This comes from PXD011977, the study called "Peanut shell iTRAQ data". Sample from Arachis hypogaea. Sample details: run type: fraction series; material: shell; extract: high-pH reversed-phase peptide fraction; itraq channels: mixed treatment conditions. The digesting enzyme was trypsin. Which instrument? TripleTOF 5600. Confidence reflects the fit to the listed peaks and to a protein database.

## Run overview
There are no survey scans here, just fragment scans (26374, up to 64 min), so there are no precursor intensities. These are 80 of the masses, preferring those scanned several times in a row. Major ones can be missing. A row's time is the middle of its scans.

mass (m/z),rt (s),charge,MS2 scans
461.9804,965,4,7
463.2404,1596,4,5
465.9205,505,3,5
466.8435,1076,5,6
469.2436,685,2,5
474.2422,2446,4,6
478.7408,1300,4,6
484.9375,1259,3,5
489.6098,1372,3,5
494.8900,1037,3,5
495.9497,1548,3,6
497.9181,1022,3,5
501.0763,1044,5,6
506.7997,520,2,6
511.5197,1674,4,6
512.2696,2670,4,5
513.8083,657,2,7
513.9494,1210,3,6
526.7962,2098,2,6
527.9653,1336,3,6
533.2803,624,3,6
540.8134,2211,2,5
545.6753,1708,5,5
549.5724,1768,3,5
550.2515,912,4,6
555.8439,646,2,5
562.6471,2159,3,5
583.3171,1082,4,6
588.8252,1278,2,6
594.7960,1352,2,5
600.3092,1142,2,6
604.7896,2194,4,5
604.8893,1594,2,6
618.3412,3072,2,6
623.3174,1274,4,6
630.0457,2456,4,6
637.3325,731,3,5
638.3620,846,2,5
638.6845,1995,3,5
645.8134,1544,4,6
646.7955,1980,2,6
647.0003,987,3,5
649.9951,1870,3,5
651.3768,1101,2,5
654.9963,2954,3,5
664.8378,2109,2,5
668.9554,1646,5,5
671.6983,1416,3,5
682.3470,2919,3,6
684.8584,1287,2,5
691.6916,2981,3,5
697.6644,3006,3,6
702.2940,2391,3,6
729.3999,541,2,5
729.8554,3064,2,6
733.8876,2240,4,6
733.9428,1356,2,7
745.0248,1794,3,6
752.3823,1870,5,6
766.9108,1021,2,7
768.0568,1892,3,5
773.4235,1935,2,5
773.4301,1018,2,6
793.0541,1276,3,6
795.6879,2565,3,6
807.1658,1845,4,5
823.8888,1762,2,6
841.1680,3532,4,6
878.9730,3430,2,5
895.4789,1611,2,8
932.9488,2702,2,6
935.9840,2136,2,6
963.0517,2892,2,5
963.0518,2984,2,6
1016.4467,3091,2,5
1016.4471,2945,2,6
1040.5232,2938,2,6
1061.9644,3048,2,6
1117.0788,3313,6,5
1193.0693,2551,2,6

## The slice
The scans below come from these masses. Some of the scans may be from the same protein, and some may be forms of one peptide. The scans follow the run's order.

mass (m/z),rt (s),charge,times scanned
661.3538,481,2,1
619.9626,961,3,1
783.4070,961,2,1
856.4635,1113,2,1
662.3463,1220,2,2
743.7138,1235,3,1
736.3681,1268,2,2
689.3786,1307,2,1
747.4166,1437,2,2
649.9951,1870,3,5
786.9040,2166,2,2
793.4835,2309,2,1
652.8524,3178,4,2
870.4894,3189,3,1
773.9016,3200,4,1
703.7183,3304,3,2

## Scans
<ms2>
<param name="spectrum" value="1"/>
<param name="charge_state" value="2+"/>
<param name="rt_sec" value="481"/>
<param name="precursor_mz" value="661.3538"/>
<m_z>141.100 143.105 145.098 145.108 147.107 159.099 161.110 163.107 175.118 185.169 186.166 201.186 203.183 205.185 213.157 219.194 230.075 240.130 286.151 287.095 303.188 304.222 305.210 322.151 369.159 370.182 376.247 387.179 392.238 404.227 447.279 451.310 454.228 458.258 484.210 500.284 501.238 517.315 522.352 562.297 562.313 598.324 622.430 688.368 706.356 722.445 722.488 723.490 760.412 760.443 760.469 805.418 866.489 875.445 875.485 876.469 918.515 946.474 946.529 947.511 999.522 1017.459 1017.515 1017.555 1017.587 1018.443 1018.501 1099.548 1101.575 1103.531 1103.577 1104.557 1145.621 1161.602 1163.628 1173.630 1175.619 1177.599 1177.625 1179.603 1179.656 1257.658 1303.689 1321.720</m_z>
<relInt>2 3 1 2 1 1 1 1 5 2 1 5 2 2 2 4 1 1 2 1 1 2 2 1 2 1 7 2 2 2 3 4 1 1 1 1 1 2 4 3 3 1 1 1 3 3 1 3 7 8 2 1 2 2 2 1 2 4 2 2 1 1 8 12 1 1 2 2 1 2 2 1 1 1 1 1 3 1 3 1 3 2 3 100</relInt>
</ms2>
Best hit: [+304.2054]-AADGSVLTQR
Assignment confidence: strong
Source protein: Arf-GAP domain-containing protein (Ahy_A05g023106, A0A445D2X9)
Assignments: 760.443: y7 | 376.247: b1 | 175.118: y1 | 946.474: y9 | 447.279: b2 | 562.313: b3 | 706.356: b5 | 875.445: y8 | 305.210: whole tag | 918.515: b7 | 286.151: y2-17 | 404.227: y3 | 517.315: y4 | 500.284: y4-17 | 688.368: b5-18 | 805.418: b6

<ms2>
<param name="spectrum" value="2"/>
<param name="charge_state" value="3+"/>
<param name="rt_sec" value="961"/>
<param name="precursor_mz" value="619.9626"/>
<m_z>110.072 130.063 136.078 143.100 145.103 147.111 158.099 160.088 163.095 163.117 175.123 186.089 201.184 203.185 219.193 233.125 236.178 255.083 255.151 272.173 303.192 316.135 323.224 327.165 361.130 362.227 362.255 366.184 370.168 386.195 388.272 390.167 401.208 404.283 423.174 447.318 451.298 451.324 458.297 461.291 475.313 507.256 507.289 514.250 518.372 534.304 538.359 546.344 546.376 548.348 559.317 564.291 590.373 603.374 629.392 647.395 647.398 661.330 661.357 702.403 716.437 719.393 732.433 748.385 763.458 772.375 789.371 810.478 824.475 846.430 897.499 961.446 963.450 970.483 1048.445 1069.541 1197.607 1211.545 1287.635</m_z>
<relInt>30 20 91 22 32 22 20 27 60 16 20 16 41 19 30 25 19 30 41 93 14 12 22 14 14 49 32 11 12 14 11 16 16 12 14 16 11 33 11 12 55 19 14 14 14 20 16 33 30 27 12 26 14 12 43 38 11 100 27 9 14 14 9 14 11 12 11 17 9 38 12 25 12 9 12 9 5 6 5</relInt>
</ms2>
Best hit: [+304.2054]-GLATYSDGQPYEPR
Assignment confidence: very strong
Source protein: FAD-binding domain-containing protein (Ahy_A03g016771, A0A445E4A6)
Assignments: 661.330: y5 | 272.173: y2 | 136.078: immonium Y | 475.313: b2 | 362.227: b1 | 629.392: b4-18 | 961.446: y8 | 810.478: b5 | 401.208: y3 | 390.167: int PYE | 447.318: a2 | 386.195: y6-18(2+) | 772.375: y6-17 | 897.499: b6 | 647.398: b4 | 1069.541: b8 | 1211.545: y10 | 1197.607: b9

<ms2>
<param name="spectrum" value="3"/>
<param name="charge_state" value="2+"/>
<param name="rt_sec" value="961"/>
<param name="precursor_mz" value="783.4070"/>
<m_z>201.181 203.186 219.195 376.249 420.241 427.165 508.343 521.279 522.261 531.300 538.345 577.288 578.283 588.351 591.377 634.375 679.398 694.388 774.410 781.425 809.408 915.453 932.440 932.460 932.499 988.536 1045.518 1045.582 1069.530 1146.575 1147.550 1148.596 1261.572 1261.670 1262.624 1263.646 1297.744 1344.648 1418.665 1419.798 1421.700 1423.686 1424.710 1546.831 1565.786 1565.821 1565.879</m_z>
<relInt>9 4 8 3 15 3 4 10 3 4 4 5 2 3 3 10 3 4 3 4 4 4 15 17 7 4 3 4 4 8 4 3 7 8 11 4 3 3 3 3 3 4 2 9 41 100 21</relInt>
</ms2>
Best hit: [+304.2054]-DTIPQEFQQR
Assignment confidence: weak
Source protein: Uncharacterized protein (Ahy_A01g004804, A0A445EXA4), if the peptide is right
Assignments: 1565.821: precursor | 932.460: y7 | 420.241: b1 | 634.375: b3 | 521.279: b2 | 1146.575: y9 | 988.536: b6 | 1263.646: b8 | 774.410: precursor-18(2+)

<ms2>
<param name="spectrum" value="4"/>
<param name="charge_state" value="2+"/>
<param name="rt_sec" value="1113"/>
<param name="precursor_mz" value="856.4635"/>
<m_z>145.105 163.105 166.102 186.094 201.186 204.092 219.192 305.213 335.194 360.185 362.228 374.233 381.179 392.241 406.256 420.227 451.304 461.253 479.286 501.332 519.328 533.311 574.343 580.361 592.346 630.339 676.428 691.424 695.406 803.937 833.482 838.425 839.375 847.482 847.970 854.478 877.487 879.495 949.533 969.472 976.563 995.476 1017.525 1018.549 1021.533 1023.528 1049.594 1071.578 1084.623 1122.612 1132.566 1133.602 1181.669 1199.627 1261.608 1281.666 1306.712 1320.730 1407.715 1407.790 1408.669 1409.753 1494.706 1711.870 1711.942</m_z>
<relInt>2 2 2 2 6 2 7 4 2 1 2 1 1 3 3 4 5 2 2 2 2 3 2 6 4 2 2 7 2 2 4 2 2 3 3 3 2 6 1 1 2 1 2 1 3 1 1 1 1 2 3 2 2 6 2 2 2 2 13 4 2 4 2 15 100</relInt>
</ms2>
Best hit: [+304.2054]-SSLVYYDEK[+304.2054]
Assignment confidence: moderate
Source protein: anthranilate synthase (Ahy_B03g061937, A0A444ZST1), if the peptide is right
Assignments: 691.424: b4 | 580.361: y2 | 592.346: b3 | 847.970: precursor-17(2+) | 1021.533: y5 | 854.478: b5 | 392.241: b1 | 1132.566: b7 | 847.482: precursor-18(2+) | 1261.608: b8 | 461.253: b2-18 | 574.343: b3-18

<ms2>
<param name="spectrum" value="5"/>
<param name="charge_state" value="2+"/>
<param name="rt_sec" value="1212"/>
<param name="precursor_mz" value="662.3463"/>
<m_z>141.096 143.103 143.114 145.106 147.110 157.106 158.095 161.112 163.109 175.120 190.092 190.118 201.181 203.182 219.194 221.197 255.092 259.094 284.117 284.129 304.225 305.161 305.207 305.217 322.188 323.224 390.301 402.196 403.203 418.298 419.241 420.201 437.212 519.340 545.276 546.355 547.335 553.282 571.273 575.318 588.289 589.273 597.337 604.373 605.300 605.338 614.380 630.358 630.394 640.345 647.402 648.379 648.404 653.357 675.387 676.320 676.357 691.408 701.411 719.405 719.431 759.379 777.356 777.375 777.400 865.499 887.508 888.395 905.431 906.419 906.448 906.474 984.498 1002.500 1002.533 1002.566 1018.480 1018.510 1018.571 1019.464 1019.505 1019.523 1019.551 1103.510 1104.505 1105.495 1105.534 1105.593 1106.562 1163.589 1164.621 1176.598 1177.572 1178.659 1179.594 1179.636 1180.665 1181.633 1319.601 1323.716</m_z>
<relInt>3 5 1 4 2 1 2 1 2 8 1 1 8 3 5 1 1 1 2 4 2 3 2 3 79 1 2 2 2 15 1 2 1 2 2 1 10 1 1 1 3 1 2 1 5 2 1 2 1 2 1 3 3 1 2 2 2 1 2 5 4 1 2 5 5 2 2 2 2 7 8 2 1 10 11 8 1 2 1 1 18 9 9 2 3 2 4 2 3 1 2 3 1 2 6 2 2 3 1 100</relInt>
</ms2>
Best hit: [+304.2054]-LETAPADFR
Assignment confidence: very strong
Source protein: Cytochrome c oxidase subunit 6b-1 (Ahy_A07g036428, A0A445CG57)
Assignments: 1323.716: precursor | 322.188: y2 | 418.298: b1 | 1002.533: b7 | 547.335: b2 | 175.120: y1 | 906.419: y8 | 605.300: y5 | 777.400: y7 | 719.431: b4 | 305.161: y2-17 | 588.289: y5-17 | 648.379: b3 | 158.095: y1-17 | 390.301: a1 | 701.411: b4-18 | 887.508: b6 | 519.340: a2 | 759.379: y7-18 | 437.212: y3 | 157.106: y1-18 | 653.357: precursor-18(2+)

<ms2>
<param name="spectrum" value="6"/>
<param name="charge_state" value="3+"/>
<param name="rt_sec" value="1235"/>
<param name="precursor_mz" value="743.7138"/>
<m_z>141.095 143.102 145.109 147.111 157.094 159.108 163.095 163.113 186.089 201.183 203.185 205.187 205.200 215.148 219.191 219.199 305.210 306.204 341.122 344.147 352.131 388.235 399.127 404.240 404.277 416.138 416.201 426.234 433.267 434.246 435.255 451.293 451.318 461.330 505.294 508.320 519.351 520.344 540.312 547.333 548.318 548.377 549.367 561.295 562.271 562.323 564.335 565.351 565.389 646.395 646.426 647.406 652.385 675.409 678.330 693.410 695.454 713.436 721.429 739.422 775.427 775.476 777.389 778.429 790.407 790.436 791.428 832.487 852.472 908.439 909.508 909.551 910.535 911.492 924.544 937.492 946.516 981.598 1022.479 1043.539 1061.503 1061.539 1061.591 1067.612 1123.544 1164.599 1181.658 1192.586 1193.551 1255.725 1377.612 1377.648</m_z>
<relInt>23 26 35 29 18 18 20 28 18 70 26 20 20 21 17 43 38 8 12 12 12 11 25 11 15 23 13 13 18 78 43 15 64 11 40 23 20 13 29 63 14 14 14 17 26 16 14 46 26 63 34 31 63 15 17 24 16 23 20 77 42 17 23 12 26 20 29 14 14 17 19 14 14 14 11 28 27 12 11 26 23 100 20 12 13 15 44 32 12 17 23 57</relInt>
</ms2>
Best hit: [+304.2054]-ELVEGNDMQGLSSGGK[+304.2054]
Assignment confidence: very strong
Source protein: Acyl-CoA dehydrogenase IBR3 (Ahy_Scaffold6g108257, A0A444WQ05)
Assignments: 1061.539: b7 | 739.422: y5 | 451.318: y1 | 547.333: b2 | 652.385: y4 | 1377.648: b10 | 565.351: y3 | 305.210: whole tag | 1192.586: b8 | 946.516: b6 | 1043.539: b7-18 | 416.138: int EGND | 519.351: a2 | 832.487: b5

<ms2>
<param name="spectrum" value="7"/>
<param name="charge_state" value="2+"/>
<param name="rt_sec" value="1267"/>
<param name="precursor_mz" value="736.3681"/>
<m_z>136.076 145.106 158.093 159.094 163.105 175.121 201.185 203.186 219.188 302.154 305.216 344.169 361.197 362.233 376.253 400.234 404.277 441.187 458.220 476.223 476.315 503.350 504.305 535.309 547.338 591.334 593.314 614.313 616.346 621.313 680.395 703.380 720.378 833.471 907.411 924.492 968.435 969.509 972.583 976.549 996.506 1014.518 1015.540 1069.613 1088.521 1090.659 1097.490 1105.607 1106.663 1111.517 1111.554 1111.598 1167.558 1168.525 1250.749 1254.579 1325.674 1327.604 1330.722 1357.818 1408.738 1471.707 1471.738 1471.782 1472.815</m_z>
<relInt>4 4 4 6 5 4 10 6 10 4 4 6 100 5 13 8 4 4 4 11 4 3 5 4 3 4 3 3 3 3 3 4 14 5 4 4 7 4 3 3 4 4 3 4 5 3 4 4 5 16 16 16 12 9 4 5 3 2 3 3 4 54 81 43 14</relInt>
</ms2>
Best hit: [+304.2054]-AQSELYN[+0.9840]WR
Assignment confidence: very strong
Source protein: Phosphoserine aminotransferase (Ahy_Scaffold1g107191, A0A444WUY4)
Assignments: 361.197: y2 | 1471.738: precursor | 1111.554: b7 | 720.378: b4 | 376.253: b1 | 476.223: y3 | 968.435: y7 | 159.094: immonium W | 344.169: y2-17 | 504.305: b2 | 833.471: b5 | 158.093: y1-17 | 136.076: immonium Y | 175.121: y1 | 458.220: int QSEL | 476.315: a2 | 591.334: b3

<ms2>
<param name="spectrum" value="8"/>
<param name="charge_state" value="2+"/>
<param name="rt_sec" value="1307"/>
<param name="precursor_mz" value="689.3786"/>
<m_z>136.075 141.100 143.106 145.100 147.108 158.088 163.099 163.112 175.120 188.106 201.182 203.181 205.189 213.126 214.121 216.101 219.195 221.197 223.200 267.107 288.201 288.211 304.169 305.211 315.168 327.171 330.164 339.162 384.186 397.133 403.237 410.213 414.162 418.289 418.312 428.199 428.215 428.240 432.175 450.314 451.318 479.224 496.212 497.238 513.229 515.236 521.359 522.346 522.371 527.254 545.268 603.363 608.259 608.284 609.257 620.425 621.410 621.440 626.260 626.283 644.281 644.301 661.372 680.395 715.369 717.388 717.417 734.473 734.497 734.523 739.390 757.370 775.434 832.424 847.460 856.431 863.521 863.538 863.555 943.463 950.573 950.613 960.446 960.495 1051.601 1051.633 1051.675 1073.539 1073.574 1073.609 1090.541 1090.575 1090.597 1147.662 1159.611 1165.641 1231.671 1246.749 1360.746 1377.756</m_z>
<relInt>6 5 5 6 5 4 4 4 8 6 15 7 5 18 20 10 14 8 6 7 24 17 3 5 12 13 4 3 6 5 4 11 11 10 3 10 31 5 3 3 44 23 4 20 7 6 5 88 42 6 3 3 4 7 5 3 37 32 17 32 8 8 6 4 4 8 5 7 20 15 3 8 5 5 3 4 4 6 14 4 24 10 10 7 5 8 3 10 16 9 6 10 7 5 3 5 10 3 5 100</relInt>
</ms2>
Best hit: [+42.0106]-AVNTSELVAK[+304.2054]
Assignment confidence: very strong
Source protein: Acyl-CoA dehydrogenase IBR3 (Ahy_Scaffold6g108257, A0A444WQ05)
Assignments: 522.346: y2 | 451.318: y1 | 626.283: b6-18 | 428.215: b4 | 950.573: y6 | 497.238: b5-18 | 734.497: y4 | 213.126: b2 | 863.555: y5 | 327.171: b3 | 644.281: b6 | 1051.633: y7 | 757.370: b7 | 515.236: b5 | 1147.662: y8-18 | 305.211: whole tag | 680.395: precursor-18(2+) | 330.164: int SEL | 856.431: b8 | 1246.749: y9-18 | 432.175: int NTSE

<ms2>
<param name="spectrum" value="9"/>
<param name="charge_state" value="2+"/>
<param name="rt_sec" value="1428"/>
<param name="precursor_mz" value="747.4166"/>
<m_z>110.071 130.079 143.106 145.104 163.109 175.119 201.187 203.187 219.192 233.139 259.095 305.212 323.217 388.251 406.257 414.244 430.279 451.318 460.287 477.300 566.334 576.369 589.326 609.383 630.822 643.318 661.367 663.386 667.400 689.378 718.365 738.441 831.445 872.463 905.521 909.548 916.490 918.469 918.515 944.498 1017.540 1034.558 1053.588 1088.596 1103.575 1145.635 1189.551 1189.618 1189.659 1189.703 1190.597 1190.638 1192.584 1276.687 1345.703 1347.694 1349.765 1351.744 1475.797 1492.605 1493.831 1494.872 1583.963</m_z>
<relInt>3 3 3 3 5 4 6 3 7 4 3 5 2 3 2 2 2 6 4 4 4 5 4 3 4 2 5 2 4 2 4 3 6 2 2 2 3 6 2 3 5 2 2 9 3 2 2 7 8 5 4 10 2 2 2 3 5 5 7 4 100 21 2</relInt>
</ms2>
Best hit: [+304.2054]-TAVSLEESVVR
Assignment confidence: very strong
Source protein: Uncharacterized protein (Ahy_A01g004804, A0A445EXA4)
Assignments: 1493.831: precursor | 1088.596: y10 | 918.469: y8 | 831.445: y7 | 305.212: whole tag | 576.369: b3 | 1017.540: y9 | 718.365: y6 | 175.119: y1 | 460.287: y4 | 589.326: y5 | 477.300: b2 | 1103.575: b8-18 | 406.257: b1 | 663.386: b4 | 905.521: b6 | 1034.558: b7

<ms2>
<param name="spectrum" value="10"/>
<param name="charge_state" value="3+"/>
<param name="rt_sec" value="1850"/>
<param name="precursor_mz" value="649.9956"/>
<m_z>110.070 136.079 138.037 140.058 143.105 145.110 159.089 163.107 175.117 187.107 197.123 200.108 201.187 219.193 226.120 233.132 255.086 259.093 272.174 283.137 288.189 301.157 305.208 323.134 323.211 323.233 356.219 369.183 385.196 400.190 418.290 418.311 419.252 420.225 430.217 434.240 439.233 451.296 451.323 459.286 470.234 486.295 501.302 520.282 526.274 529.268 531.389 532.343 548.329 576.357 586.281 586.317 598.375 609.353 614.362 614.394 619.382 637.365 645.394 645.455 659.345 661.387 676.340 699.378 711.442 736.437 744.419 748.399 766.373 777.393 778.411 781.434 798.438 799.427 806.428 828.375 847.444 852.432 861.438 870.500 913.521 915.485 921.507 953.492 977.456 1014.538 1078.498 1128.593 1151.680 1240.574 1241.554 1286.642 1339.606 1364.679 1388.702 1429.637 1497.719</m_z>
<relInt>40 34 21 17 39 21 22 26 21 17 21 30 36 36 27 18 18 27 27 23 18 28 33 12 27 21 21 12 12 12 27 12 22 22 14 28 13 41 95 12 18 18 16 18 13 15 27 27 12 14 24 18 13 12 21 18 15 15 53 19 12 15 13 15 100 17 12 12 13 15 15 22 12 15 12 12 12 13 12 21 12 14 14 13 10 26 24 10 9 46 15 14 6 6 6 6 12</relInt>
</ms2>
Best hit: [+304.2054]-LINPQTMM[+15.9949]LGQEPR
Assignment confidence: moderate
Competing matches: [+304.2054]-LINPQTM[+15.9949]MLGQEPR (very weak)
The doubt is over which residue is modified.
Source protein: MPN domain-containing protein (Ahy_A10g051264, A0A445BC64)
Assignments (top candidate): 272.174: y2 | 418.290: b1 | 531.389: b2 | 1078.498: y9 | 175.117: y1 | 699.378: y6 | 529.268: y4 | 977.456: y8

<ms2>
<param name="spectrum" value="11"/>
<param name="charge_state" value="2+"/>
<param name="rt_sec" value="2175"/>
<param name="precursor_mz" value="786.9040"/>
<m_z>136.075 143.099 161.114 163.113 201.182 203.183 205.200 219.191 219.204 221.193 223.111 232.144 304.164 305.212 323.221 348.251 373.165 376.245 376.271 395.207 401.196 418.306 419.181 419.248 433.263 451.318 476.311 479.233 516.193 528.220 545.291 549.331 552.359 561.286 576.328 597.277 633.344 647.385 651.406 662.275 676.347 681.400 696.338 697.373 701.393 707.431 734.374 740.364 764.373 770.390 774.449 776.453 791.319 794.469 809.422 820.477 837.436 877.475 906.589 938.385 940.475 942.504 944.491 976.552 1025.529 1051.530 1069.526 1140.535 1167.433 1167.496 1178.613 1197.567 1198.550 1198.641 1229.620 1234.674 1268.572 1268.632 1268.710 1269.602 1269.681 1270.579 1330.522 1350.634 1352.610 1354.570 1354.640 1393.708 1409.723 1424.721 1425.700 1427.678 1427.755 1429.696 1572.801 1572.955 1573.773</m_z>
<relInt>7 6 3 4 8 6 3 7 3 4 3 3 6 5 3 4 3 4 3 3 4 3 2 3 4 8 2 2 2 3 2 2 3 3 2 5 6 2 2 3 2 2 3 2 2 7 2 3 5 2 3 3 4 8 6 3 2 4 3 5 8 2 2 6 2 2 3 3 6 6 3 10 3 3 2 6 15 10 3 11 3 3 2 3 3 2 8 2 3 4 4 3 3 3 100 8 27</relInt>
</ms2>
Best hit: [+304.2054]-AGAEMLVMAYGR
Assignment confidence: very strong
Source protein: UDP-glucose 4,6-dehydratase (Ahy_A07g037085, A0A445CHU1)
Assignments: 1572.801: precursor | 1197.567: y11 | 940.475: y8 | 136.075: immonium Y | 976.552: b7 | 809.422: y7 | 633.344: b4 | 305.212: whole tag | 764.373: b5 | 597.277: y5 | 376.245: b1 | 877.475: b6 | 348.251: a1 | 433.263: b2 | 1178.613: b9 | 696.338: y6 | 395.207: y3 | 1140.535: y10 | 232.144: y2 | 1069.526: y9 | 476.311: a3

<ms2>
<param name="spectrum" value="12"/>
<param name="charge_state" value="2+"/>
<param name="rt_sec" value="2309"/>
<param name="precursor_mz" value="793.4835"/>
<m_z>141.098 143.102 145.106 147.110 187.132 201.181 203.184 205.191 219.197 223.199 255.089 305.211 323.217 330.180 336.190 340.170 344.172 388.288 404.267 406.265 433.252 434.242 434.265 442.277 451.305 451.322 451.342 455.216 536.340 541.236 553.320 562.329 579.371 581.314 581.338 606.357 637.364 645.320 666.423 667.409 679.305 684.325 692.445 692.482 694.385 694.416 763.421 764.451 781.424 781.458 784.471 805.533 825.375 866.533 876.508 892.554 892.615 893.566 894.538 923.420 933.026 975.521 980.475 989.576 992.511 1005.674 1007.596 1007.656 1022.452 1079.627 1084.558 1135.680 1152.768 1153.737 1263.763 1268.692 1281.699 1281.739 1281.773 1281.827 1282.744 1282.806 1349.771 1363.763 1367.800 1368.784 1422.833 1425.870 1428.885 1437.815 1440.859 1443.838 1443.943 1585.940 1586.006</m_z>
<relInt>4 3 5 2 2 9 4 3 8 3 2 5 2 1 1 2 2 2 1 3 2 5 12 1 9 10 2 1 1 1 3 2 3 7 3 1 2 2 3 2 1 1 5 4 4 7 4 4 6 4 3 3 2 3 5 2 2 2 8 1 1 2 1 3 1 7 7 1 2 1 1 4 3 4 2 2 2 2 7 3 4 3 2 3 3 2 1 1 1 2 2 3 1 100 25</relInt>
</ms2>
Best hit: [+304.2054]-EFLSIIQK[+304.2054]
Assignment confidence: strong
Source protein: Phosphoserine aminotransferase (Ahy_Scaffold1g107191, A0A444WUY4)
Assignments: 434.265: b1 | 451.322: y1 | 894.538: b5 | 1007.596: b6 | 581.314: b2 | 694.416: b3 | 1005.674: y6 | 876.508: b5-18 | 1135.680: b7 | 763.421: b4-18 | 781.458: b4 | 666.423: a3 | 553.320: a2 | 579.371: y2 | 805.533: y4 | 406.265: a1 | 866.533: a5

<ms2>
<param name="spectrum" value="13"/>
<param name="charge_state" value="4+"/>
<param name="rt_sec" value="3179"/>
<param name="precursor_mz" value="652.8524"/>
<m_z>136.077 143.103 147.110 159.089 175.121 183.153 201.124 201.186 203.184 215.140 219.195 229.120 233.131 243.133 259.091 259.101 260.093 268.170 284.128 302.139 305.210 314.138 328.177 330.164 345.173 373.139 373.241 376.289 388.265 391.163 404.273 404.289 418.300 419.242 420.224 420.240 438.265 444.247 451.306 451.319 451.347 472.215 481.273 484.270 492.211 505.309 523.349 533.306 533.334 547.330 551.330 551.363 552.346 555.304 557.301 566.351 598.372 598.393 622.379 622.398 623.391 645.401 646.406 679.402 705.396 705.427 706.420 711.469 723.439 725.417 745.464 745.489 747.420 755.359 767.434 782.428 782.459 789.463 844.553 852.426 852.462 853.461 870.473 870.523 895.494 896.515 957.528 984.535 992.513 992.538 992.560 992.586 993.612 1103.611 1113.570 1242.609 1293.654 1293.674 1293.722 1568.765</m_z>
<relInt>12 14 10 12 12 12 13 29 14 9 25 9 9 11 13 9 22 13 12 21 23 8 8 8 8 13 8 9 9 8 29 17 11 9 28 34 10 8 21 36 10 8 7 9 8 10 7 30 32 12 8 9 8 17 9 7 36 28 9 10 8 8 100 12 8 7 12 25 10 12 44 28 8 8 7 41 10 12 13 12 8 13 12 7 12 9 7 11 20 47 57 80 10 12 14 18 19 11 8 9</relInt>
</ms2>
Best hit: [+304.2054]-DILVVSGDLVSDVPLGAVAATHR
Assignment confidence: very strong
Source protein: Translation initiation factor eIF2B subunit gamma (Ahy_B03g061727, A0A444ZRN4)
Assignments: 646.406: b3 | 992.560: y10 | 745.464: b4 | 782.428: y8 | 420.240: b1 | 533.334: b2 | 555.304: y5 | 844.553: b5 | 175.121: y1 | 725.417: y7 | 895.494: y9 | 1103.611: b8 | 1293.674: y13 | 484.270: y4

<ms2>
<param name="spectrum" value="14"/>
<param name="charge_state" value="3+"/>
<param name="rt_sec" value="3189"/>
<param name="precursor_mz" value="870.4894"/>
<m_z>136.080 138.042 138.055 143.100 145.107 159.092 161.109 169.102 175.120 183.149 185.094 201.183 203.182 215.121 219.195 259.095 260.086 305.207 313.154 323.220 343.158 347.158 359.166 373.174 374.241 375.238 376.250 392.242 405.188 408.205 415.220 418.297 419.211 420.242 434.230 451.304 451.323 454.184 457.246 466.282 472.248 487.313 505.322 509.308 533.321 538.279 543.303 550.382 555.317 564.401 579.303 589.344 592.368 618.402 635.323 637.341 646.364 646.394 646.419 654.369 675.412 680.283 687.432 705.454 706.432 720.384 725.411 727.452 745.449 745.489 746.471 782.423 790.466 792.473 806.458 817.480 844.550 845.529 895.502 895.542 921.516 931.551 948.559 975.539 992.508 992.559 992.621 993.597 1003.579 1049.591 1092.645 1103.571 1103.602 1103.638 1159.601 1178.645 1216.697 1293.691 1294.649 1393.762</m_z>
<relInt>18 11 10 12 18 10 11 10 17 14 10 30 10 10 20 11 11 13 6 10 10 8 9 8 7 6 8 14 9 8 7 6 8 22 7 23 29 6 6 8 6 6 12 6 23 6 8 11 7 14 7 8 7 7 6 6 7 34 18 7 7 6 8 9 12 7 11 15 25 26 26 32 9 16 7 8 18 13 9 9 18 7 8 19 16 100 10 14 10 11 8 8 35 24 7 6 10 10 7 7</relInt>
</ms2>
Best hit: [+304.2054]-DILVVSGDLVSDVPLGAVAATHR at M+1
Assignment confidence: very strong
Source protein: Translation initiation factor eIF2B subunit gamma (Ahy_B03g061727, A0A444ZRN4)
Assignments: 992.559: y10 | 782.423: y8 | 745.489: b4 | 1103.638: b8 | 533.321: b2 | 420.242: b1 | 975.539: y10-17 | 646.419: b3 | 844.550: b5 | 175.120: y1 | 727.452: b4-18 | 392.242: a1 | 505.322: a2 | 725.411: y7 | 1216.697: b9 | 1293.691: y13 | 895.502: y9 | 373.174: int SGDL | 415.220: int DLVS | 618.402: a3 | 654.369: y6 | 509.308: int PLGAVA | 538.279: y5-17 | 637.341: y6-17

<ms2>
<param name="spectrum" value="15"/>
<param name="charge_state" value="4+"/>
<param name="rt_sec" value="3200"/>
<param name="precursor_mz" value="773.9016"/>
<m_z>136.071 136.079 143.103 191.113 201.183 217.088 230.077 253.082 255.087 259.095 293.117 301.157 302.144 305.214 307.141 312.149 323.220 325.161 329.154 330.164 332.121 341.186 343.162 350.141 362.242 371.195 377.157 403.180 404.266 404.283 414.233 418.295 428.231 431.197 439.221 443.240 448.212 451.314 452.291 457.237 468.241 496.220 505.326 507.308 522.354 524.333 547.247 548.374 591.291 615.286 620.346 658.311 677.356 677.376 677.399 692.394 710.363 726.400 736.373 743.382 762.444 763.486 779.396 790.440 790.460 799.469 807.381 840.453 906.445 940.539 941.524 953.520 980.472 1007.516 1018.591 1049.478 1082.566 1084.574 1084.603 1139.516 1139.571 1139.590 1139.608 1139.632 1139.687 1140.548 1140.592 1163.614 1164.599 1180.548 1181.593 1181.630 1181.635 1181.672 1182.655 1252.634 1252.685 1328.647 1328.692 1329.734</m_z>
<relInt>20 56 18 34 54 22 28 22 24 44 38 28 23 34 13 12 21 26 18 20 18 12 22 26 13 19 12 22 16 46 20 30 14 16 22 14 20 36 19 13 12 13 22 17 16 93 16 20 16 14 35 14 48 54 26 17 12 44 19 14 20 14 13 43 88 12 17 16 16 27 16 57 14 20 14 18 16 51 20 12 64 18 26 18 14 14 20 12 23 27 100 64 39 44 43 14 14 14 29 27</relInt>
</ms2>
Best hit: [+304.2054]-VTDGIYEGIAIGGDVFPGSTLSDHVLR
Assignment confidence: very strong
Source protein: ATP citrate synthase (Ahy_B01g055527, A0A445AWL1)
Assignments: 524.333: y4 | 790.460: b5 | 1181.630: y11 | 953.520: b6 | 136.079: immonium Y | 677.376: b4 | 1084.574: y10 | 404.283: b1 | 726.400: y6 | 620.346: b3 | 305.214: whole tag | 1328.692: y12 | 230.077: int GGD | 940.539: y8 | 1164.599: y11-17 | 343.162: int IGGD | 505.326: b2 | 371.195: int EGIA | 1139.590: b8 | 507.308: y4-17 | 1082.566: b7 | 1252.685: b9 | 1163.614: y11-18

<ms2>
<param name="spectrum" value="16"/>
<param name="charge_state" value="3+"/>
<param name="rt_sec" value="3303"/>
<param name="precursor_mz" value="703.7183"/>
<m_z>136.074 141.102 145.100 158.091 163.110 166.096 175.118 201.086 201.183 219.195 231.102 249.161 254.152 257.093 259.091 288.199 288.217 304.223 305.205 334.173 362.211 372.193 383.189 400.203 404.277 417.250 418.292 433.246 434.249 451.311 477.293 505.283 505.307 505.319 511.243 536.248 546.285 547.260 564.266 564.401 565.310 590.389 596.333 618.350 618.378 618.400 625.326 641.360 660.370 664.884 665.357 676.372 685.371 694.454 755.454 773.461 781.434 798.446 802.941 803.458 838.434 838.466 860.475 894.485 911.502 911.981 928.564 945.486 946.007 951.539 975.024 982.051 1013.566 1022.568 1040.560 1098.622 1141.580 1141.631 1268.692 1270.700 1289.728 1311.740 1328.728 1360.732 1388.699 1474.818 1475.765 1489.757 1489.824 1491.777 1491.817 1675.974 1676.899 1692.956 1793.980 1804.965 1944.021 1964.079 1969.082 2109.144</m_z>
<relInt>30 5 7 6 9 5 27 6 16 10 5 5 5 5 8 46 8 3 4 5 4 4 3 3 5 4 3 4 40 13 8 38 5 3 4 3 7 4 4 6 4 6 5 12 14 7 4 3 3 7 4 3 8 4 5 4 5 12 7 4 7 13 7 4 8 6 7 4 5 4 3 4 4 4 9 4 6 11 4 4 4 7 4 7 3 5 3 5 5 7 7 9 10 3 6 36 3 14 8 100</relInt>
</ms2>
Best hit: [+304.2054]-EAIYGLTEILREEIR
Assignment confidence: very strong
Source protein: Semialdehyde dehydrogenase NAD-binding domain-containing protein (Ahy_A10g049498, A0A445B796)
Assignments: 288.199: y2 | 434.249: b1 | 505.283: b2 | 1804.965: b13-17 | 136.074: immonium Y | 175.118: y1 | 618.378: b3 | 838.466: b5 | 798.446: y6-17 | 1141.631: y9-17 | 1040.560: y8-17 | 685.371: y5-17 | 259.091: int EE | 477.293: a2 | 911.502: b13(2+) | 1491.817: y12 | 546.285: y4 | 928.564: y7 | 802.941: y13(2+) | 1311.740: y11-17 | 664.884: y11(2+) | 158.091: y1-17 | 590.389: a3 | 1474.818: y12-17 | 781.434: b4 | 334.173: int IYG | 1328.728: y11 | 417.250: y3 | 773.461: b11-18(2+) | 951.539: b6 | 1692.956: b12

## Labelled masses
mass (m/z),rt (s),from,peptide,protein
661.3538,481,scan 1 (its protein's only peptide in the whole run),[+304.2054]-AADGSVLTQR,Arf-GAP domain-containing protein (A0A445D2X9) (rests on one peptide)
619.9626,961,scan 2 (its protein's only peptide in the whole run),[+304.2054]-GLATYSDGQPYEPR,FAD-binding domain-containing protein (A0A445E4A6) (rests on one peptide)
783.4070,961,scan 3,[+304.2054]-DTIPQEFQQR (uncertain),"Uncharacterized protein (A0A445EXA4), if the peptide is right"
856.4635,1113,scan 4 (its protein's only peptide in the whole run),[+304.2054]-SSLVYYDEK[+304.2054] (uncertain),"anthranilate synthase (A0A444ZST1), if the peptide is right (rests on one peptide)"
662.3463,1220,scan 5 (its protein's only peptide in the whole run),[+304.2054]-LETAPADFR,Cytochrome c oxidase subunit 6b-1 (A0A445CG57) (rests on one peptide)
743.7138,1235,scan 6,[+304.2054]-ELVEGNDMQGLSSGGK[+304.2054],Acyl-CoA dehydrogenase IBR3 (A0A444WQ05)
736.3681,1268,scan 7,[+304.2054]-AQSELYN[+0.9840]WR,Phosphoserine aminotransferase (A0A444WUY4)
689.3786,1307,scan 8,[+42.0106]-AVNTSELVAK[+304.2054],Acyl-CoA dehydrogenase IBR3 (A0A444WQ05)
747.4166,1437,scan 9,[+304.2054]-TAVSLEESVVR,Uncharacterized protein (A0A445EXA4)
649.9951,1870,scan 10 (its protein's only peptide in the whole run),[+304.2054]-LINPQTMM[+15.9949]LGQEPR (site uncertain),MPN domain-containing protein (A0A445BC64) (rests on one peptide)
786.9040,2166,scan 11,[+304.2054]-AGAEMLVMAYGR,"UDP-glucose 4,6-dehydratase (A0A445CHU1)"
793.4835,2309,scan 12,[+304.2054]-EFLSIIQK[+304.2054],Phosphoserine aminotransferase (A0A444WUY4)
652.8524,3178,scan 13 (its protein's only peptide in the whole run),[+304.2054]-DILVVSGDLVSDVPLGAVAATHR,Translation initiation factor eIF2B subunit gamma (A0A444ZRN4) (rests on one peptide)
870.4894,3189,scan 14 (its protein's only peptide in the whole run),[+304.2054]-DILVVSGDLVSDVPLGAVAATHR at M+1,Translation initiation factor eIF2B subunit gamma (A0A444ZRN4) (rests on one peptide)
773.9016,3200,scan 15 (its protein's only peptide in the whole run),[+304.2054]-VTDGIYEGIAIGGDVFPGSTLSDHVLR,ATP citrate synthase (A0A445AWL1) (rests on one peptide)
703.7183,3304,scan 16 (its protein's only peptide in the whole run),[+304.2054]-EAIYGLTEILREEIR,Semialdehyde dehydrogenase NAD-binding domain-containing protein (A0A445B796) (rests on one peptide)

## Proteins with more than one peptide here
- Scans 6 and 8: 2 peptides of Acyl-CoA dehydrogenase IBR3 (Ahy_Scaffold6g108257, A0A444WQ05). These scans cover residues 2-11 and 390-405 of its 828 residues.
- Scans 7 and 12: 2 peptides of Phosphoserine aminotransferase (Ahy_Scaffold1g107191, A0A444WUY4). These scans cover residues 84-92 and 107-114 of its 423 residues.